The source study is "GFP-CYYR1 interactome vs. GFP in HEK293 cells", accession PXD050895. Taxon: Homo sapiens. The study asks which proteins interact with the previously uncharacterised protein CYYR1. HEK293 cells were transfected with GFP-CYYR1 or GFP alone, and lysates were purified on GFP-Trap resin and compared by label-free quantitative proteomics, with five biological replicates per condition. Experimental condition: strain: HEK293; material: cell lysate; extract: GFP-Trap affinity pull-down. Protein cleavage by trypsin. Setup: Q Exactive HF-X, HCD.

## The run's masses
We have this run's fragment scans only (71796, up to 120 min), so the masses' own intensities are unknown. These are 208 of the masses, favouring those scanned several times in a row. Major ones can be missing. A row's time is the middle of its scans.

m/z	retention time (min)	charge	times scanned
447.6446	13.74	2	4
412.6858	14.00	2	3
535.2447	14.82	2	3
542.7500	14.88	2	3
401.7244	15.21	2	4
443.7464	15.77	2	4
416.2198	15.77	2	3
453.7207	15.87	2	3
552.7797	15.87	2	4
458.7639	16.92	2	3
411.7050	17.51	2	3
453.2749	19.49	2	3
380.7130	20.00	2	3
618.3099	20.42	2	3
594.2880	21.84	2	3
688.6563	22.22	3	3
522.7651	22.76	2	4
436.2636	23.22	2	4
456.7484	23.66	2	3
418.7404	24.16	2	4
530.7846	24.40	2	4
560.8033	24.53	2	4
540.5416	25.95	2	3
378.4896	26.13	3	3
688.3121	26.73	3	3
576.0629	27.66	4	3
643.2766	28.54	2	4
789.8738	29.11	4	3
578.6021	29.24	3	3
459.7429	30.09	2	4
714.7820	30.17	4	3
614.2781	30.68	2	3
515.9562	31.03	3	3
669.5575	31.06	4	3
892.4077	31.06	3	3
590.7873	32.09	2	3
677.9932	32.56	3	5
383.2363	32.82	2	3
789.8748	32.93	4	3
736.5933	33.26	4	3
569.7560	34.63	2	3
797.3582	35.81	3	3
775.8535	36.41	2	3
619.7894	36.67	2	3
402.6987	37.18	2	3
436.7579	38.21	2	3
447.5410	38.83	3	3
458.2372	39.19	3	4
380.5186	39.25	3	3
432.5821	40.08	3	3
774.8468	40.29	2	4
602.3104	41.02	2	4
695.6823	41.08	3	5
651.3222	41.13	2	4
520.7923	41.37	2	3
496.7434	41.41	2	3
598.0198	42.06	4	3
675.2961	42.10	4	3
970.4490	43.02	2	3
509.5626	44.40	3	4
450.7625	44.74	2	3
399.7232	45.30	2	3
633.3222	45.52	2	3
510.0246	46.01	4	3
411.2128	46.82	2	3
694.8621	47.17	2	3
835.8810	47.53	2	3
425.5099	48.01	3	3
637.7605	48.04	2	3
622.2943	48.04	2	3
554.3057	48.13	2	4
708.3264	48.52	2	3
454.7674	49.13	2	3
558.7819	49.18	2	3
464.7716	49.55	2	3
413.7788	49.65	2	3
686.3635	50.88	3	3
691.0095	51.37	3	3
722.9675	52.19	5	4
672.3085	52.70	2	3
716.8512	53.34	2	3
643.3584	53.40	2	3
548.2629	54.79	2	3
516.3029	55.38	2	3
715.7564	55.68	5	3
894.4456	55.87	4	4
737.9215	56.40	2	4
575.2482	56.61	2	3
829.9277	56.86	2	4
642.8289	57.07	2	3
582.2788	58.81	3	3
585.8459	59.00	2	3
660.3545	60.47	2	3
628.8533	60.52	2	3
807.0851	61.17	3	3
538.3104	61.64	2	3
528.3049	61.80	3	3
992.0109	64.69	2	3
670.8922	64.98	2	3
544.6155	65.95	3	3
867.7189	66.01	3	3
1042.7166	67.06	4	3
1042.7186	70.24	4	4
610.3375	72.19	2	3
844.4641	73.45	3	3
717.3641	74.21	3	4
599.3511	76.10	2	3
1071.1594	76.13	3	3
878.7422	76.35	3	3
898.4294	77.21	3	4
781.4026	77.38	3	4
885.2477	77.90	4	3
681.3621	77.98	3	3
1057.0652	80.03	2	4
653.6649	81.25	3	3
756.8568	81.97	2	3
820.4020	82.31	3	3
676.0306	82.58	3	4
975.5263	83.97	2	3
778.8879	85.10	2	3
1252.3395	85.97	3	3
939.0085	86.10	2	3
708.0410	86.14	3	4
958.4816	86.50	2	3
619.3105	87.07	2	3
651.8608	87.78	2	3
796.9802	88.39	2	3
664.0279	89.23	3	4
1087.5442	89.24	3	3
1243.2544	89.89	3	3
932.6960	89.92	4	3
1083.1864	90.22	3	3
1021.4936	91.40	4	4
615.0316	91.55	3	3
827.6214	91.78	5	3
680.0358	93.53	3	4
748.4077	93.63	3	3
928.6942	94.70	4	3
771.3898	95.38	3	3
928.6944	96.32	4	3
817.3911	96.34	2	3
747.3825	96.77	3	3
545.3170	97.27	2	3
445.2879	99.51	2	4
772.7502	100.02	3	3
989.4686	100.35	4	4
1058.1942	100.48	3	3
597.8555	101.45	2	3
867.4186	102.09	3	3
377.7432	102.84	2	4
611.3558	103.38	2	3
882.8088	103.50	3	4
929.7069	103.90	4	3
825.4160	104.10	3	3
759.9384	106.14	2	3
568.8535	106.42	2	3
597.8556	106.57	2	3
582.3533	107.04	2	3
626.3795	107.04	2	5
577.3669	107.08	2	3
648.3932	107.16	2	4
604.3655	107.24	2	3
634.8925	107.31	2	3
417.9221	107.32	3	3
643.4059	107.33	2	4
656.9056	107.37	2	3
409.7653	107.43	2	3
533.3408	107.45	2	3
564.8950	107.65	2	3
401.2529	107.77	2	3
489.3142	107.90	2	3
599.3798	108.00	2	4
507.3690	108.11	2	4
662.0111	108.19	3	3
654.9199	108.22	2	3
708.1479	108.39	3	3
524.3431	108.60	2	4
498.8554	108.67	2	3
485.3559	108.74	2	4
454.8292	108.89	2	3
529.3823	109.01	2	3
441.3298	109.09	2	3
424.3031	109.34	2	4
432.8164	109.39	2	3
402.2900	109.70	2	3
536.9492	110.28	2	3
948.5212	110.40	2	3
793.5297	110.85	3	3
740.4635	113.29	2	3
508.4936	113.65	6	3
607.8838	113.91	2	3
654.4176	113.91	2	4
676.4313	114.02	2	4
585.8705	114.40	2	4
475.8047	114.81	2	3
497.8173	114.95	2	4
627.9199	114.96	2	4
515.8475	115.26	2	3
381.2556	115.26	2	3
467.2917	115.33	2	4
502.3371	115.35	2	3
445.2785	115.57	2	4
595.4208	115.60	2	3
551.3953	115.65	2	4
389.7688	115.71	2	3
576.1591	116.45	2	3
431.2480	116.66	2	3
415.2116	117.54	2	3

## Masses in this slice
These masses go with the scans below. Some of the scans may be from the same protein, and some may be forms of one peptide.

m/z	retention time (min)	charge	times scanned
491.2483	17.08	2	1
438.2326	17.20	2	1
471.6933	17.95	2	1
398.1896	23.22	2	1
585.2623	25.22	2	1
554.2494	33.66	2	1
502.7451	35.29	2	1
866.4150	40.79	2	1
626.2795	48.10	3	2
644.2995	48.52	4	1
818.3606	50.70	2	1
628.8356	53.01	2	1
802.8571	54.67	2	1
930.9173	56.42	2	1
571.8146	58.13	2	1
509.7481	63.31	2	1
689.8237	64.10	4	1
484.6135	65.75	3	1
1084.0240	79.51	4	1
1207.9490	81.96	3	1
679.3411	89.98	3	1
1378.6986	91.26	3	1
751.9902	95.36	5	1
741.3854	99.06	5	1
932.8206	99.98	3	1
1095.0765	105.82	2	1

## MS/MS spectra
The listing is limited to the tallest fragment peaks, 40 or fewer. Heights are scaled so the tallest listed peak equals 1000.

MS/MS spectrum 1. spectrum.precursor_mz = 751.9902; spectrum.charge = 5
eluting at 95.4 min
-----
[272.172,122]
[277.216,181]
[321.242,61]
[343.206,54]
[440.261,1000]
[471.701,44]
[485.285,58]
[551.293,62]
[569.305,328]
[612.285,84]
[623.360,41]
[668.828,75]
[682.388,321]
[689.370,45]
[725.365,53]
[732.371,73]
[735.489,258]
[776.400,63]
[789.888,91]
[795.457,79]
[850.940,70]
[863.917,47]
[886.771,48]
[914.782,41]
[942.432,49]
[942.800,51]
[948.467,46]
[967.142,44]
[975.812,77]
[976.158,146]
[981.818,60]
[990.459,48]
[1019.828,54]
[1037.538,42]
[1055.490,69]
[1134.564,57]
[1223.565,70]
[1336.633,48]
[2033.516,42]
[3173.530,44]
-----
Annotation:
  272.172 y2
  343.206 y3
  440.261 y4
  471.701 b8++
  551.293 y5-H2O
  569.305 y5
  612.285 b11++
  668.828 b12++
  682.388 y6
  725.365 b13++
  789.888 b14++
  795.457 y7
  886.771 b22+++
  1055.490 b9
  1223.565 b11
  1336.633 b12
Suggested sequence: IGDQEFDHLPALLEFYKIHYLDTTTLIEPAPR
Certainty: probable, 90%
Also possible: -
Source protein: Crk-like protein (CRKL, P46109)

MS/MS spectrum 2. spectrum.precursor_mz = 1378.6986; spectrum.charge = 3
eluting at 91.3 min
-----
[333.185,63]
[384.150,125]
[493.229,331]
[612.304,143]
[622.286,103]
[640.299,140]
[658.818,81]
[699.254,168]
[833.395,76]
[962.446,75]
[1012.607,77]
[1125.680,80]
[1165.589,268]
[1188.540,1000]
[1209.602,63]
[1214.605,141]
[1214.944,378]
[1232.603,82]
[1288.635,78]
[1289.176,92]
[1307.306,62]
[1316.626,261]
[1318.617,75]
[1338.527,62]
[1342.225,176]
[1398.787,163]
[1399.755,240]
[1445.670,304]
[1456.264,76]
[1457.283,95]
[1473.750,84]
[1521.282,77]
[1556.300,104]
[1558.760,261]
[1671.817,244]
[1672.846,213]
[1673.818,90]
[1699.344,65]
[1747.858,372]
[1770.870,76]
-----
Annotation:
  333.185 y3
  384.150 int. PGND
  493.229 b4
  622.286 b5-H2O
  640.299 b5
  658.818 y10++
  833.395 y6
  962.446 y7
  1188.540 y9
  1288.635 b23++
  1307.306 y33+++
  1316.626 y10
  1338.527 b12
  1342.225 y22++
  1398.787 y23++
  1445.670 y11
  1456.264 y24++
  1473.750 b26++
  1556.300 y26++
  1558.760 y12
  1671.817 y13
  1699.344 y29++
  1747.858 y30++
  1770.870 y14
Suggested sequence: TLYDFPGNDAEDLPFKKGEILVIIEKPEEQWWSAR
Certainty: probable, 90%
Also possible: -
Source protein: Crk-like protein (CRKL, P46109)

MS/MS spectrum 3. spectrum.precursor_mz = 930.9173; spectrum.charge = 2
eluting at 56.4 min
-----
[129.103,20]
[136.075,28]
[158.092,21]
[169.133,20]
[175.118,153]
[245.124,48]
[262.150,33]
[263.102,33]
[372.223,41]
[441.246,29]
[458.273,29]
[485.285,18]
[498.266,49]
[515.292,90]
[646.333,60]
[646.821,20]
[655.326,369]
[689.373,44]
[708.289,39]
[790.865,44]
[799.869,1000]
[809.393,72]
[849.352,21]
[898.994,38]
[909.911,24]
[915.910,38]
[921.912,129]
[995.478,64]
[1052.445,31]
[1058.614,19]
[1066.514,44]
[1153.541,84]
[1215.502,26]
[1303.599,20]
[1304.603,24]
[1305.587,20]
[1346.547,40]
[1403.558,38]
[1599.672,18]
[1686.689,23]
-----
Annotation:
  136.075 Imm-Y
  158.092 y1-NH3
  175.118 y1
  245.124 y2-NH3
  262.150 y2
  263.102 b2
  441.246 y4-NH3
  458.273 y4
  498.266 y5-NH3
  515.292 y5
  646.333 y6
  646.821 y11-NH3++
  655.326 y11++
  708.289 b6
  790.865 y14-H2O++
  799.869 y14++
  809.393 y7
  921.912 precursor-H2O++
  995.478 y8
  1052.445 b9
  1066.514 y9
  1153.541 y10
  1215.502 b10
  1346.547 b11
  1403.558 b12
  1599.672 b14
Suggested sequence: FDSSDRSAWYMGPVSR
Certainty: confident, 99%
Also possible: -
Source protein: Crk-like protein (CRKL, P46109)

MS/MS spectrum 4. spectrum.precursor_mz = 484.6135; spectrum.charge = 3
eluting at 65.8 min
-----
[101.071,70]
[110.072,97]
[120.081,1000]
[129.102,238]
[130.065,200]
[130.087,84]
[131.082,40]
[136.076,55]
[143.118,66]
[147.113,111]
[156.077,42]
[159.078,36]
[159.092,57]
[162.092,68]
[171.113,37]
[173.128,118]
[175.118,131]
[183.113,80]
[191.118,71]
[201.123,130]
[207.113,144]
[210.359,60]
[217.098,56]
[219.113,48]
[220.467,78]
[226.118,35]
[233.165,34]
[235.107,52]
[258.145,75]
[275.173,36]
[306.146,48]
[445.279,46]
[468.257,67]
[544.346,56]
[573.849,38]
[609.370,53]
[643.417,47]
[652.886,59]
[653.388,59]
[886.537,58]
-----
Annotation:
  101.071 Imm-Q
  120.081 Imm-F
  129.102 y1-H2O
  130.087 y1-NH3
  131.082 int. SA-CO
  143.118 int. GL-CO
  147.113 y1
  159.078 int. SA
  171.113 int. GL
  191.118 int. AF-CO
  207.113 a2
  217.098 b2-H2O
  219.113 int. AF
  235.107 b2
  258.145 y2-NH3
  275.173 y2
  306.146 b3
  445.279 y4
  544.346 y5
  573.849 y10++
  609.370 y11++
  643.417 y6
  652.886 y12++
  653.388 y12++ isotope
  886.537 y8
Suggested sequence: FSAFLDKVVGLQK
Certainty: confident, 99%
Also possible: -
Source protein: Isoform 2 of UDP-N-acetylglucosamine transferase subunit ALG13 (ALG13, Q9NP73-2)

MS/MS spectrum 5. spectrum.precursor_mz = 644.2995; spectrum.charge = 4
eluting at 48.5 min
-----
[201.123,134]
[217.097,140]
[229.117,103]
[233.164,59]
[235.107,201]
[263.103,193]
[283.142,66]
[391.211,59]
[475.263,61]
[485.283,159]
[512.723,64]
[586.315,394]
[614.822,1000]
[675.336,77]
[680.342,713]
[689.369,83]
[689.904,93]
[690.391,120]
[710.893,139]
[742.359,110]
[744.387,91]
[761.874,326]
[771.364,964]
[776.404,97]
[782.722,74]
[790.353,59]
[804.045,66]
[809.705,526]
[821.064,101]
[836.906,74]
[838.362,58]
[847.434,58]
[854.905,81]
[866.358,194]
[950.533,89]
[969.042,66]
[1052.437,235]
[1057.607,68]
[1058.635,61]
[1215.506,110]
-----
Against scan 3, the neutral mass is about 713.35 Da heavier. Shared peaks include that scan's b2, b9 and b10.
Annotation:
  235.107 a2
  263.103 b2
  391.211 y10+++
  475.263 y4
  586.315 y10++
  614.822 y11++
  680.342 y12++
  742.359 y19+++
  761.874 y13++
  771.364 y20+++
  809.705 y21+++
  838.362 a8
  854.905 y14++
  866.358 b8
  1052.437 b9
  1215.506 b10
Suggested sequence: FDSSDRSAWYMGPVSRQEAQTR
Certainty: probable, 90%
Also possible: -
Source protein: Crk-like protein (CRKL, P46109)

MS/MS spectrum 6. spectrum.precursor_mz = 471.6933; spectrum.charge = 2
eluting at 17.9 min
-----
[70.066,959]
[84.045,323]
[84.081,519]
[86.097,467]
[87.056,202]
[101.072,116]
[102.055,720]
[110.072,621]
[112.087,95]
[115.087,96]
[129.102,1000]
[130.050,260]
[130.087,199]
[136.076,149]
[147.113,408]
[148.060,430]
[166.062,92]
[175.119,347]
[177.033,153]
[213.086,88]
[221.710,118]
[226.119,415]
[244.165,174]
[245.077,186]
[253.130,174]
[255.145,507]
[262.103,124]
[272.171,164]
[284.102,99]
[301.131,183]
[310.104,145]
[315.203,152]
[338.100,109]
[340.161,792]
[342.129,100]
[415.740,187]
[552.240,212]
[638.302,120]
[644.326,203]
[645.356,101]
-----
Annotation:
  70.066 Imm-P
  84.045 Imm-E-H2O
  87.056 Imm-N
  101.072 Imm-Q
  102.055 Imm-E
  130.050 y1-H2O
  148.060 y1
  226.119 b2
  245.077 y2-NH3
  262.103 y2
  340.161 b3
  342.129 int. PDE
  552.240 b5
Suggested sequence: PQNPDENE
Certainty: confident, 98%
Also possible: -
Source protein: Crk-like protein (CRKL, P46109)

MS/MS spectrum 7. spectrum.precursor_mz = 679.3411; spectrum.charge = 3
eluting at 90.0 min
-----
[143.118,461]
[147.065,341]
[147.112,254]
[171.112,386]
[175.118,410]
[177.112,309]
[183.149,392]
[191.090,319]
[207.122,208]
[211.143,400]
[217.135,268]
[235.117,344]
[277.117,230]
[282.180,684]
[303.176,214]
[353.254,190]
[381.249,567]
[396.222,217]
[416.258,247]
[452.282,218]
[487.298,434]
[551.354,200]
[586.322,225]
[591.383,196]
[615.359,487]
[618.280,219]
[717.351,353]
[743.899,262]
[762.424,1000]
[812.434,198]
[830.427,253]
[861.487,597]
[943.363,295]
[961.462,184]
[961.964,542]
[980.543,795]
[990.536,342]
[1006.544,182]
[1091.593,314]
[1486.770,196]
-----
Annotation:
  143.118 a2
  147.112 y1
  171.112 b2
  961.462 y16++
  961.964 y16++ isotope
  980.543 y8
Suggested sequence: IGDQEFDHLPALLEFYK at M+1
Certainty: possible, 40%
Also possible: IGDQ[Deamidated]EFDHLPALLEFYK (unlikely, 20%)
A deamidated peptide is hard to tell from a heavier isotope of the unmodified one.
Source protein: Crk-like protein (CRKL, P46109), if the peptide is right

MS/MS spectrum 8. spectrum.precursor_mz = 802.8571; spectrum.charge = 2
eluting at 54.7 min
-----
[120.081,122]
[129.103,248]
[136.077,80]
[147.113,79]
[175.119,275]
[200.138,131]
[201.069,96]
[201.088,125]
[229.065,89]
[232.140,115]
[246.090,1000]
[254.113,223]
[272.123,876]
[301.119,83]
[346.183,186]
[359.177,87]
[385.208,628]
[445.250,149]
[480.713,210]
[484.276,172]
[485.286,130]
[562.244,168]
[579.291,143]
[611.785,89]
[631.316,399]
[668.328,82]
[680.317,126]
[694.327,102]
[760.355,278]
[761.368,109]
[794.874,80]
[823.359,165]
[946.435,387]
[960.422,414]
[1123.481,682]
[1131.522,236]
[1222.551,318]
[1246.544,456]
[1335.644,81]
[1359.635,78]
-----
Annotation:
  175.119 y1
  229.065 b2-NH3
  232.140 y2
  246.090 b2
  346.183 y3
  359.177 b3
  445.250 y4
  631.316 y6
  680.317 y12++
  760.355 y7
  946.435 y8
  1131.522 y10
  1246.544 y11
  1359.635 y12
Suggested sequence: MNIN[Deamidated]GQWEGEVNGR
Certainty: confident, 99%
Also possible: -
Source protein: Crk-like protein (CRKL, P46109)

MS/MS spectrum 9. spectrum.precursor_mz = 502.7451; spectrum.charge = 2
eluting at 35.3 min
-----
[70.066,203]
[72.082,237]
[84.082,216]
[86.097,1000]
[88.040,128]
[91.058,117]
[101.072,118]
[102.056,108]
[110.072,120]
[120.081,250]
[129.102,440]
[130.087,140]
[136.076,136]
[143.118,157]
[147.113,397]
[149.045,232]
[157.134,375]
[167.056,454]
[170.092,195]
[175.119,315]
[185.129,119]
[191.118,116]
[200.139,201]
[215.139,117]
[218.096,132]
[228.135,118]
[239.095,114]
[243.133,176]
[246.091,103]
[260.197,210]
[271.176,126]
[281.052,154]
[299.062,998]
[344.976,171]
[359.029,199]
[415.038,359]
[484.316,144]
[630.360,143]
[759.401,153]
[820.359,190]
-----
Annotation:
  72.082 Imm-V
  86.097 Imm-L/I
  102.056 Imm-E
  175.119 y1
  218.096 a2
  246.091 b2
  630.360 y5
  759.401 y6
Suggested sequence: NMEIEVNR
Certainty: probable, 90%
Also possible: -
Source protein: Zinc finger-containing ubiquitin peptidase 1 (ZUP1, Q96AP4)

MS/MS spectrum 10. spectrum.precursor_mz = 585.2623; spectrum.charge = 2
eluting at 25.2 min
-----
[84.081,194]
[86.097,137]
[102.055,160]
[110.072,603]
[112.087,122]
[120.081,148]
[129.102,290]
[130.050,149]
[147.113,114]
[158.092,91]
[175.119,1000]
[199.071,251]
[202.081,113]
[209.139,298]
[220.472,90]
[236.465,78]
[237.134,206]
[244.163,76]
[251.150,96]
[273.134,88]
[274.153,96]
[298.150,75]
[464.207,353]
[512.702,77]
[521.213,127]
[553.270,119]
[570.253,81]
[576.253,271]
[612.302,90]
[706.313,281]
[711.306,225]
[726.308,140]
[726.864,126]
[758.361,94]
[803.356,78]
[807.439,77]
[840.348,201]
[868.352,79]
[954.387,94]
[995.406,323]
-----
Annotation:
  102.055 a1
  112.087 Imm-R-NH3
  120.081 Imm-F
  130.050 b1
  158.092 y1-NH3
  175.119 y1
  199.071 b2-H2O
  464.207 y4
  576.253 precursor-H2O++
  706.313 b6
  726.308 y6
  995.406 b9
Suggested sequence: [Acetyl]-SSARFDSSDR
Certainty: probable, 90%
Also possible: -
Source protein: Crk-like protein (CRKL, P46109)

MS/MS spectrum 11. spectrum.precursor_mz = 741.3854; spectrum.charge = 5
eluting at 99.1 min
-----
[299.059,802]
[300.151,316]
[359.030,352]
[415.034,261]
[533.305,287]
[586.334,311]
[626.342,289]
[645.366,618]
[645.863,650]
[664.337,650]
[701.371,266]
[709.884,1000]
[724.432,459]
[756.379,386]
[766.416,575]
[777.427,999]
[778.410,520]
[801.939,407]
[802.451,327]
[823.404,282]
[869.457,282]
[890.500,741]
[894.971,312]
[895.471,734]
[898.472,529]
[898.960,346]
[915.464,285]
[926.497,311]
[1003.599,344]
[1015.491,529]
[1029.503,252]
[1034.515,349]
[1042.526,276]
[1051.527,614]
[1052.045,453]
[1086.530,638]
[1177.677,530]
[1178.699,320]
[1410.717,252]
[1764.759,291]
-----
Annotation:
  533.305 y4
  586.334 y10-NH3++
  645.366 y11++
  645.863 y11++ isotope
  664.337 y5
  701.371 y12-NH3++
  709.884 y12++
  766.416 y13++
  777.427 y6
  801.939 y14++
  890.500 y7
  894.971 y16++
  1003.599 y8
  1015.491 b18++
  1086.530 b20++
Suggested sequence: NSEGSLDRLYDTHITVLDAALETGQLIIMETRK
Certainty: probable, 90%
Also possible: -
Source protein: Ubiquitin carboxyl-terminal hydrolase 11 (USP11, P51784)

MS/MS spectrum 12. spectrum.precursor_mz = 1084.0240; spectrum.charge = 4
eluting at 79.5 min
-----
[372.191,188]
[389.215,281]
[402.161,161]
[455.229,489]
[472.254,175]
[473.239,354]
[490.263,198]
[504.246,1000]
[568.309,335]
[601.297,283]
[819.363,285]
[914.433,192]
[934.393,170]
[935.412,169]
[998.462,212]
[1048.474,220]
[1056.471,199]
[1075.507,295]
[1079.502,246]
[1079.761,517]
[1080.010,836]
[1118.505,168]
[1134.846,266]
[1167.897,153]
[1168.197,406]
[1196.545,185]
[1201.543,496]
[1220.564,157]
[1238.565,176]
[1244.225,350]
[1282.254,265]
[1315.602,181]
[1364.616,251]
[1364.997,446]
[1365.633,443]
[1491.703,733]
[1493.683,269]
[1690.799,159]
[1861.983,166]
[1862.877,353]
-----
Annotation:
  372.191 b3-NH3
  389.215 b3
  472.254 b4-H2O
  473.239 b4-NH3
  490.263 b4
  504.246 y4
  819.363 y6
  914.433 y15++
  934.393 y7
  1079.502 precursor-H2O++++
  1079.761 precursor-NH3++++
  1080.010 precursor-NH3++++ isotope
  1118.505 y9
  1134.846 y30+++
  1201.543 y32+++
  1244.225 y33+++
  1315.602 y35+++
  1364.616 y36+++
  1491.703 y12
  1690.799 y14
Suggested sequence: QLFTLQTVNSNGTSDRTTSPEEVHAQPYIAIDWEPEMK
Certainty: probable, 90%
Also possible: -
Source protein: Ubiquitin carboxyl-terminal hydrolase 11 (USP11, P51784)

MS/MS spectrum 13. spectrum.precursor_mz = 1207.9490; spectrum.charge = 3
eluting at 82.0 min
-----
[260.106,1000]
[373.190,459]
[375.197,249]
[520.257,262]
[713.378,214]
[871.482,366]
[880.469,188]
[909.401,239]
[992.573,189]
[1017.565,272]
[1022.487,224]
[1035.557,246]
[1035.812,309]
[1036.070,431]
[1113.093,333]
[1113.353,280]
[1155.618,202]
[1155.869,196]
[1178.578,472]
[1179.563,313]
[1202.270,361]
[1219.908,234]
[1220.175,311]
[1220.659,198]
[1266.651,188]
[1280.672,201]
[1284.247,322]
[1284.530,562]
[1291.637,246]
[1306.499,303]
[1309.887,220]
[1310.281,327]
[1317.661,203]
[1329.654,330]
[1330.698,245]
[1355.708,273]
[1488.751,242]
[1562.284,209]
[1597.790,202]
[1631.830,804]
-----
Annotation:
  375.197 y3
  880.469 y17++
  909.401 y8
  1022.487 y9
  1178.578 y11
  1202.270 precursor-NH3+++
  1317.661 b12
  1488.751 y28++
  1562.284 y29++
  1597.790 y30++
  1631.830 y16
Suggested sequence: ANLEAFTVDKDITLTN[Deamidated]DKPATAIGVIGNFTDAER
Certainty: likely, 75%
Also possible: -
Source protein: Kinesin-1 heavy chain (KIF5B, P33176), if the peptide is right

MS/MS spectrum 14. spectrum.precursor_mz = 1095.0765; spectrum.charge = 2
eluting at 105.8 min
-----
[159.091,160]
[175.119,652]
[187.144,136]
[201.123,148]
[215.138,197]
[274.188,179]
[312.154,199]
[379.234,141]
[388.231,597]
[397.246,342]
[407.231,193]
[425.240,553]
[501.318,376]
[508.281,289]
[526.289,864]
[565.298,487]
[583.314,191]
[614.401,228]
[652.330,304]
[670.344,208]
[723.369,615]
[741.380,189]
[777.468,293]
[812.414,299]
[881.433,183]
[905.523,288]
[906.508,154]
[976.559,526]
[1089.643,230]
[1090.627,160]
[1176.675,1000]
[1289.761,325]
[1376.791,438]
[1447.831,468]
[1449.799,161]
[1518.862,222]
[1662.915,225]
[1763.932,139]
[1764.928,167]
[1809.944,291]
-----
Annotation: none made
Suggested sequence: no peptide assigned

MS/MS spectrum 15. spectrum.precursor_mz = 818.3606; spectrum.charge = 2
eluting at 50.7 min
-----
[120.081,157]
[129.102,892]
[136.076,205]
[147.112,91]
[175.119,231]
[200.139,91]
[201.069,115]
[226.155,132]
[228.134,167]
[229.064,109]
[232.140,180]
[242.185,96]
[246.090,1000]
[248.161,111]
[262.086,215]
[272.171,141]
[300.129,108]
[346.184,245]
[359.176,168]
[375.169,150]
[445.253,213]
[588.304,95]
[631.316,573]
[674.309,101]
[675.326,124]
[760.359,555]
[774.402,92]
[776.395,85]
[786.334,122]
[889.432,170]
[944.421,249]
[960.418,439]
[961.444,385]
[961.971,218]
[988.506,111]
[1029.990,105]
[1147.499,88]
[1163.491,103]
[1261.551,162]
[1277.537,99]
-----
Relative to scan 8, this peptide measures about 31.01 Da heavier. Recurring here: that scan's b2, b3, y1, y2, y3, y4, y6 and y7. Shifted by that mass: that scan's y11 to 1277.537.
Annotation:
  175.119 y1
  200.139 int. NI-CO
  228.134 int. NI
  229.064 b2-NH3
  232.140 y2
  246.090 b2
  300.129 int. NGQ
  346.184 y3
  359.176 b3
  445.253 y4
  631.316 y6
  760.359 y7
  960.418 y8-H2O
  1277.537 y11
Suggested sequence: MNINGQW[Dioxidation]EGEVNGR
Certainty: probable, 85%
Also possible: -
Source protein: Crk-like protein (CRKL, P46109)

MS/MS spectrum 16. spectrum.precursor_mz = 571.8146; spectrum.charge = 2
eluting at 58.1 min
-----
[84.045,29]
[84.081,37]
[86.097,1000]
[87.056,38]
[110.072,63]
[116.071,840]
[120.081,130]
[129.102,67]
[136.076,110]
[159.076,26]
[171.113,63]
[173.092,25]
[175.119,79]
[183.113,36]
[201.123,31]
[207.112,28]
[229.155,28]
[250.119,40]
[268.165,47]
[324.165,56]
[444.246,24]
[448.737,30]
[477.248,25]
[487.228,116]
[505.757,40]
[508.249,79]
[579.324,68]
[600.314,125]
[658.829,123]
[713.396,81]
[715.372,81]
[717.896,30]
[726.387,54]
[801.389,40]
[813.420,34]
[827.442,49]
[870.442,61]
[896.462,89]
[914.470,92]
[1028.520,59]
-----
Annotation:
  86.097 Imm-L/I
  87.056 Imm-N
  110.072 Imm-H
  116.071 y1
  136.076 Imm-Y
  183.113 int. SL-H2O
  201.123 int. SL
  229.155 y2
  324.165 b3
  448.737 b8-H2O++
  487.228 b4
  600.314 b5
  713.396 b6
  827.442 b7
  896.462 b8-H2O
  914.470 b8
Suggested sequence: VSHYIINSLP
Certainty: confident, 99%
Also possible: -
Source protein: Crk-like protein (CRKL, P46109)

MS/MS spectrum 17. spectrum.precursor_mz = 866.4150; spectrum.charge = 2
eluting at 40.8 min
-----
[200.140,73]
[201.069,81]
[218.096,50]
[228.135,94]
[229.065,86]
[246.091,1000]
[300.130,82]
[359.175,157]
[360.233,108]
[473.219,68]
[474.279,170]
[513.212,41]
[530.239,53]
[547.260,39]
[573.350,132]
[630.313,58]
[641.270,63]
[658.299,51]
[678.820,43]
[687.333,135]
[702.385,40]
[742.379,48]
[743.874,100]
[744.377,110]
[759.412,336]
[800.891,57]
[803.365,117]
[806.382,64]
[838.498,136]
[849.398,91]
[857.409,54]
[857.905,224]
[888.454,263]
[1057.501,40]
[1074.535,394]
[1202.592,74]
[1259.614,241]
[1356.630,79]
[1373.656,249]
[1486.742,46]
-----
Relative to scan 15, this peptide measures about 96.11 Da heavier. The peaks in common include that scan's b2 and b3. Shifted by that mass: that scan's y11 to 1373.656 (y12 here).
Annotation:
  200.140 int. NI-CO
  218.096 a2
  228.135 int. NI
  229.065 b2-NH3
  246.091 b2
  300.130 int. NGQ
  359.175 b3
  360.233 y3
  473.219 b4
  474.279 y4
  513.212 b5-NH3
  530.239 b5
  573.350 y5
  630.313 y11++
  641.270 b6-NH3
  658.299 b6
  678.820 y12-NH3++
  687.333 y12++
  702.385 y6
  742.379 y7-NH3
  743.874 y13++
  744.377 y13++ isotope
  759.412 y7
  800.891 y14++
  857.409 precursor-H2O++
  857.905 precursor-NH3++
  888.454 y8
  1057.501 y9-NH3
  1074.535 y9
  1202.592 y10
  1259.614 y11
  1356.630 y12-NH3
  1373.656 y12
  1486.742 y13
Suggested sequence: MNINGQWEGEVNGRK
Certainty: confident, 99%
Also possible: -
Source protein: Crk-like protein (CRKL, P46109)

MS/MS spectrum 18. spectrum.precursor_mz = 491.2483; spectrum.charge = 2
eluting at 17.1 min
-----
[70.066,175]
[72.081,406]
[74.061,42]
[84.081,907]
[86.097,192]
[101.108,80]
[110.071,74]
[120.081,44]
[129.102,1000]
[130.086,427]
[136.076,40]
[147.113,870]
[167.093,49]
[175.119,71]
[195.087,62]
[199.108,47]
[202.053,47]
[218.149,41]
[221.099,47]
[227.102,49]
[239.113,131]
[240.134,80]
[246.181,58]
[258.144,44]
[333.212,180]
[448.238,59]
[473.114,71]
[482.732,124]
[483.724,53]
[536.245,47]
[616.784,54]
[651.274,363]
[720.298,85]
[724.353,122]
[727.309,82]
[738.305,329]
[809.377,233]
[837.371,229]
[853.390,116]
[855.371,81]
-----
Annotation:
  74.061 Imm-T
  84.081 Imm-K-NH3
  101.108 a1
  120.081 Imm-F
  129.102 y1-H2O
  130.086 y1-NH3
  147.113 y1
  218.149 y2
  240.134 b2-H2O
  258.144 b2
  448.238 y4
  482.732 precursor-NH3++
  724.353 y6
  853.390 y7
Suggested sequence: KEFEETAK
Certainty: confident, 99%
Also possible: -
Source protein: Baculoviral IAP repeat-containing protein 5 (BIRC5, O15392)

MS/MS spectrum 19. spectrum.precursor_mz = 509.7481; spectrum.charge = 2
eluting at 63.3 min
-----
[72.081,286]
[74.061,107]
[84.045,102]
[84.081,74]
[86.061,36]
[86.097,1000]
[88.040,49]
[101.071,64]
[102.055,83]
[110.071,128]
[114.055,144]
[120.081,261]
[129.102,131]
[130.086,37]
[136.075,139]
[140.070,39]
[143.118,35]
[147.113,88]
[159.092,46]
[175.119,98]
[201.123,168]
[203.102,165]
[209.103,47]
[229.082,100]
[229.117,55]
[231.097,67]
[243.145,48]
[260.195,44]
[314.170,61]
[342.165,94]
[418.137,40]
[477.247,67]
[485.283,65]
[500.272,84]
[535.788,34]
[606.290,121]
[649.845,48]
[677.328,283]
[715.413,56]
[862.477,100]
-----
Annotation:
  84.045 Imm-E-H2O
  84.081 Imm-K-NH3
  86.061 a1
  86.097 Imm-L/I
  88.040 Imm-D
  102.055 Imm-E
  114.055 b1
  129.102 y1-H2O
  130.086 y1-NH3
  147.113 y1
  201.123 int. DL-CO
  229.082 b2
  229.117 int. DL
  260.195 y2
  314.170 a3
  342.165 b3
  418.137 int. AECN
  477.247 y4
  606.290 y5
  677.328 y6
Suggested sequence: [Acetyl]-ADLAECNIK
Certainty: confident, 99%
Also possible: -
Source protein: Kinesin-1 heavy chain (KIF5B, P33176)

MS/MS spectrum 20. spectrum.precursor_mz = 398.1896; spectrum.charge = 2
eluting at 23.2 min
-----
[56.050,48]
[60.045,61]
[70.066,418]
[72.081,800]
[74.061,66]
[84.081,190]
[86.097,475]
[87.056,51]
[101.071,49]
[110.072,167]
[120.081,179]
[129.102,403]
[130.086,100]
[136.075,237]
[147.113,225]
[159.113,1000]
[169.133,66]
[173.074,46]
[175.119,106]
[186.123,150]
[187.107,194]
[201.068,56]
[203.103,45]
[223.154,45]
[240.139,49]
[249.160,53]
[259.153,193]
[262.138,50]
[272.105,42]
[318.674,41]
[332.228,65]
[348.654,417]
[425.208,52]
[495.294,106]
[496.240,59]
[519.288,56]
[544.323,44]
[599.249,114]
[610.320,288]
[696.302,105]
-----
Annotation:
  70.066 Imm-P
  72.081 Imm-V
  84.081 Imm-K-NH3
  129.102 y1-H2O
  130.086 y1-NH3
  136.075 Imm-Y
  147.113 y1
  169.133 a2
  262.138 y2
  272.105 int. PCA
  348.654 y6++
  496.240 y4
  599.249 y5
  696.302 y6
Suggested sequence: VPCAYDK
Certainty: confident, 99%
Also possible: -
Source protein: Crk-like protein (CRKL, P46109)

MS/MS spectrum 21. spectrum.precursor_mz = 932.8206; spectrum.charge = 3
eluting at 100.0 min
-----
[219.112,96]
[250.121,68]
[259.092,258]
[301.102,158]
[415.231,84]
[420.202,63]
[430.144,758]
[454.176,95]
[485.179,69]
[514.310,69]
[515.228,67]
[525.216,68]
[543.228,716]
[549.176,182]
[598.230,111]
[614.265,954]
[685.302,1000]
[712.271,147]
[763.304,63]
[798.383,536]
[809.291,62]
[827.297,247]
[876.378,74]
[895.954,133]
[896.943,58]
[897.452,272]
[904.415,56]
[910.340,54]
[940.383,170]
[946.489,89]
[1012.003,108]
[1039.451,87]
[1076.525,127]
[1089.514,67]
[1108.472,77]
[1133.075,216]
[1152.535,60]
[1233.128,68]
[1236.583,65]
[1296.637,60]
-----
Annotation:
  219.112 b2
  415.231 b4-H2O
  420.202 y4
  895.954 y16++
  946.489 y17++
  1012.003 y18++
  1076.525 y19++
  1133.075 y20++
  1233.128 y22++
Suggested sequence: AFITVLEMTPVLGTEIINYRDGMGR
Certainty: probable, 90%
Also possible: -
Source protein: Gephyrin (GPHN, Q9NQX3)

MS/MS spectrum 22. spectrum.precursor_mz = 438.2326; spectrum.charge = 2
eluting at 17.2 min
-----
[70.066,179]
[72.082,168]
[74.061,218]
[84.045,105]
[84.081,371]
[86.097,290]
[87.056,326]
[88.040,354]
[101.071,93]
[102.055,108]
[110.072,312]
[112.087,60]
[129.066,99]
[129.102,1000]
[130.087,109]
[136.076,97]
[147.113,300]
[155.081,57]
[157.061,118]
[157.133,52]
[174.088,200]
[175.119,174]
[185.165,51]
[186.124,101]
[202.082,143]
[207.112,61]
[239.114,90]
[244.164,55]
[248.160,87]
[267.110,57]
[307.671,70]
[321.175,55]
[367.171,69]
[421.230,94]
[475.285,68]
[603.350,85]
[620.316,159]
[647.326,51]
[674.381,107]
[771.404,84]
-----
Annotation:
  74.061 Imm-T
  84.045 Imm-Q-NH3
  84.081 Imm-K-NH3
  86.097 Imm-L/I
  87.056 a1
  101.071 Imm-Q
  129.102 y1-H2O
  130.087 y1-NH3
  147.113 y1
  174.088 a2
  202.082 b2
  248.160 y2
  475.285 y4
  603.350 y5
  674.381 y6
Suggested sequence: NSAQNLTK
Certainty: confident, 99%
Also possible: -
Source protein: Zinc finger-containing ubiquitin peptidase 1 (ZUP1, Q96AP4)

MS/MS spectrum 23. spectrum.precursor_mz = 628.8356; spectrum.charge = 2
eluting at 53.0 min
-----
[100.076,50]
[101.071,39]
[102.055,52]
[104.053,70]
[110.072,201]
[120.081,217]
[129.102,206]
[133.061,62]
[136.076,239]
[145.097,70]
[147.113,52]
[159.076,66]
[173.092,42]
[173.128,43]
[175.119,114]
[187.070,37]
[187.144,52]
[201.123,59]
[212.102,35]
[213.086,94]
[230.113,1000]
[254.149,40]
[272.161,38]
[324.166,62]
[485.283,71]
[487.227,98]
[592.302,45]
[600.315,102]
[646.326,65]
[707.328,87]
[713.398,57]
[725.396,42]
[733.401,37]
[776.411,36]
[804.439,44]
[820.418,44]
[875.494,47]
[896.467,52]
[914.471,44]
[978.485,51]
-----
Against scan 16, the neutral mass is about 114.04 Da heavier. Shared peaks include scan 16's b3, b4, b5, b6 and b8. Moved by the same mass: scan 16's y1 to 230.113 (y2 here).
Annotation:
  110.072 Imm-H
  133.061 y1
  136.076 Imm-Y
  173.128 int. SL-CO
  201.123 int. SL
  212.102 y2-H2O
  213.086 y2-NH3
  230.113 y2
  324.166 b3
  487.227 b4
  600.315 b5
  713.398 b6
  896.467 b8-H2O
  914.471 b8
Suggested sequence: VSHYIINSLPN
Certainty: confident, 99%
Also possible: -
Source protein: Crk-like protein (CRKL, P46109)

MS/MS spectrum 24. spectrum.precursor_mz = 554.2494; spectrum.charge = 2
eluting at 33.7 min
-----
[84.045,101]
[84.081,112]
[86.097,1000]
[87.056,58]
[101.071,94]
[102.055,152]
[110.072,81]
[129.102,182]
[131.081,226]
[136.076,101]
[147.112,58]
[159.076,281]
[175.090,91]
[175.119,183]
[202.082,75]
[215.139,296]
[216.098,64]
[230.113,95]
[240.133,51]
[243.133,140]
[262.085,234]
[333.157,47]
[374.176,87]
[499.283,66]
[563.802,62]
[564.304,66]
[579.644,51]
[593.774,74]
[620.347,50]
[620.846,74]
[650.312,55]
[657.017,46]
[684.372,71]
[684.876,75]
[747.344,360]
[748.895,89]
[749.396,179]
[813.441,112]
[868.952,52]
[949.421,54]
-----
Annotation:
  84.045 Imm-E-H2O
  87.056 Imm-N
  102.055 Imm-E
  131.081 a2
  159.076 b2
  175.119 y1
  262.085 b3
  374.176 y6++
  747.344 y6
  949.421 y8
Suggested sequence: SACVPNMTER
Certainty: probable, 90%
Also possible: -
Source protein: Isoform 3 of Retrotransposon-derived protein PEG10 (PEG10, Q86TG7-3) (or a close relative)

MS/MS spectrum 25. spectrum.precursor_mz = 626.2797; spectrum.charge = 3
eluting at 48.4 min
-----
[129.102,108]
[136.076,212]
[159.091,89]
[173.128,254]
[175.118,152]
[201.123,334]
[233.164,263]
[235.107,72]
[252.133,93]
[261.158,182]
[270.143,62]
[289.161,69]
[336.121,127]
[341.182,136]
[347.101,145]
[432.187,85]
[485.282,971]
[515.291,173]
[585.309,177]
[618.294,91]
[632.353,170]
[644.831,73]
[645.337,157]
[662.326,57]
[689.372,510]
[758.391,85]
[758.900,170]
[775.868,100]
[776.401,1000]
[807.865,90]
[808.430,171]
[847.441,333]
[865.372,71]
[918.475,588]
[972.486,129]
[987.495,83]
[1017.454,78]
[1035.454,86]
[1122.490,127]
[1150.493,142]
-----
Compared with scan 3, this peptide measures about 16.00 Da heavier. Shared peaks include scan 3's y1 and y5. Shifted by that mass, divided by the ion's charge: that scan's y6 to 662.326, y14++ to 807.865.
Annotation:
  136.076 Imm-Y
  159.091 Imm-W
  175.118 y1
  235.107 a2
  515.291 y5
  662.326 y6
  775.868 y14-CH4SO++
  807.865 y14++
  865.372 y15++
Suggested sequence: FDSSDRSAWYM[Oxidation]GPVSR
Certainty: probable, 90%
Also possible: -
Source protein: Crk-like protein (CRKL, P46109)

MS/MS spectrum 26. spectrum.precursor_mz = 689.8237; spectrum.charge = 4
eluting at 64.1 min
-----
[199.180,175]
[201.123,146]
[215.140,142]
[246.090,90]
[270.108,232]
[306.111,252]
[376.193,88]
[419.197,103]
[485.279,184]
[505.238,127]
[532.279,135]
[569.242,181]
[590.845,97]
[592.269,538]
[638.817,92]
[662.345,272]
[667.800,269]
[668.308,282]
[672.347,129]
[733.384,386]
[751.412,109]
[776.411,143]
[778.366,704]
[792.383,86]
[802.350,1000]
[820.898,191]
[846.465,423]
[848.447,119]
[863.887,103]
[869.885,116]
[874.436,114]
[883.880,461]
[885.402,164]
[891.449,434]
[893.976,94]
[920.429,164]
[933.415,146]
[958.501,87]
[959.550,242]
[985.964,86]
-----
Annotation:
  201.123 int. LS
  270.108 int. PGD
  376.193 y3
  505.238 y4
  592.269 y5
  667.800 b12++
  778.366 y7
  802.350 b15++
  883.880 b16++
  891.449 y8
  933.415 b17++
Suggested sequence: HGMFLVRDSSTCPGDYVLSVSENSR
Certainty: probable, 90%
Also possible: -
Source protein: Crk-like protein (CRKL, P46109)
Probable co-eluting peptide: TGM[Oxidation]ILLAGEITSR (2+, m/z 689.37): b3 306.111, b4 419.197, b5 532.279, y6 662.345, y7 733.384, y8 846.465, y9 959.550

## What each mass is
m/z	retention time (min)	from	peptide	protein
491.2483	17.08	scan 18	KEFEETAK	BIRC5
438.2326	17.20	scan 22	NSAQNLTK	ZUP1
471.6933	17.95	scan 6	PQNPDENE	CRKL
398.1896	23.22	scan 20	VPCAYDK	CRKL
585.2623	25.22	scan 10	[Acetyl]-SSARFDSSDR	CRKL
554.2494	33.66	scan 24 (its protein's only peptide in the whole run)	SACVPNMTER	PEG10 (or a close relative) (rests on one peptide)
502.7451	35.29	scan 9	NMEIEVNR	ZUP1
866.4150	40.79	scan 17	MNINGQWEGEVNGRK	CRKL
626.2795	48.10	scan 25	FDSSDRSAWYM[Oxidation]GPVSR	CRKL
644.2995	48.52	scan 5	FDSSDRSAWYMGPVSRQEAQTR	CRKL
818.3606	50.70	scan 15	MNINGQW[Dioxidation]EGEVNGR	CRKL
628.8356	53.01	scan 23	VSHYIINSLPN	CRKL
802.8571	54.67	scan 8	MNIN[Deamidated]GQWEGEVNGR	CRKL
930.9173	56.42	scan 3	FDSSDRSAWYMGPVSR	CRKL
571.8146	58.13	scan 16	VSHYIINSLP	CRKL
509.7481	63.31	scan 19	[Acetyl]-ADLAECNIK	KIF5B
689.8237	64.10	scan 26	HGMFLVRDSSTCPGDYVLSVSENSR	CRKL
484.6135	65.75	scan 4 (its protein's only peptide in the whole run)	FSAFLDKVVGLQK	ALG13 (rests on one peptide)
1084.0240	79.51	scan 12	QLFTLQTVNSNGTSDRTTSPEEVHAQPYIAIDWEPEMK	USP11
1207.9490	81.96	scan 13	ANLEAFTVDKDITLTN[Deamidated]DKPATAIGVIGNFTDAER (uncertain)	KIF5B, if the peptide is right
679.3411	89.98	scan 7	IGDQEFDHLPALLEFYK at M+1 (only a guess)	CRKL, if the peptide is right
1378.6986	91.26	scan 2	TLYDFPGNDAEDLPFKKGEILVIIEKPEEQWWSAR	CRKL
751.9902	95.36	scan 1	IGDQEFDHLPALLEFYKIHYLDTTTLIEPAPR	CRKL
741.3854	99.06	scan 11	NSEGSLDRLYDTHITVLDAALETGQLIIMETRK	USP11
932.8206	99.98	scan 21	AFITVLEMTPVLGTEIINYRDGMGR	GPHN
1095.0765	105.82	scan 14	unknown	-

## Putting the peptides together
- Scans 1, 2, 3, 5, 6, 8, 10, 15, 16, 17, 20, 23, 25 and 26: 12 peptides of Crk-like protein (CRKL, P46109). These scans cover residues 2-27, 33-68, 73-104, 130-164, 247-253, 269-283 and 296-303 of its 303 residues. Scan 7 may belong here too.
- Scans 9 and 22: 2 peptides of Zinc finger-containing ubiquitin peptidase 1 (ZUP1, Q96AP4). These scans cover residues 102-109 and 282-289 of its 578 residues.
- Scans 11 and 12: 2 peptides of Ubiquitin carboxyl-terminal hydrolase 11 (USP11, P51784). These scans cover residues 246-278 and 715-752 of its 963 residues.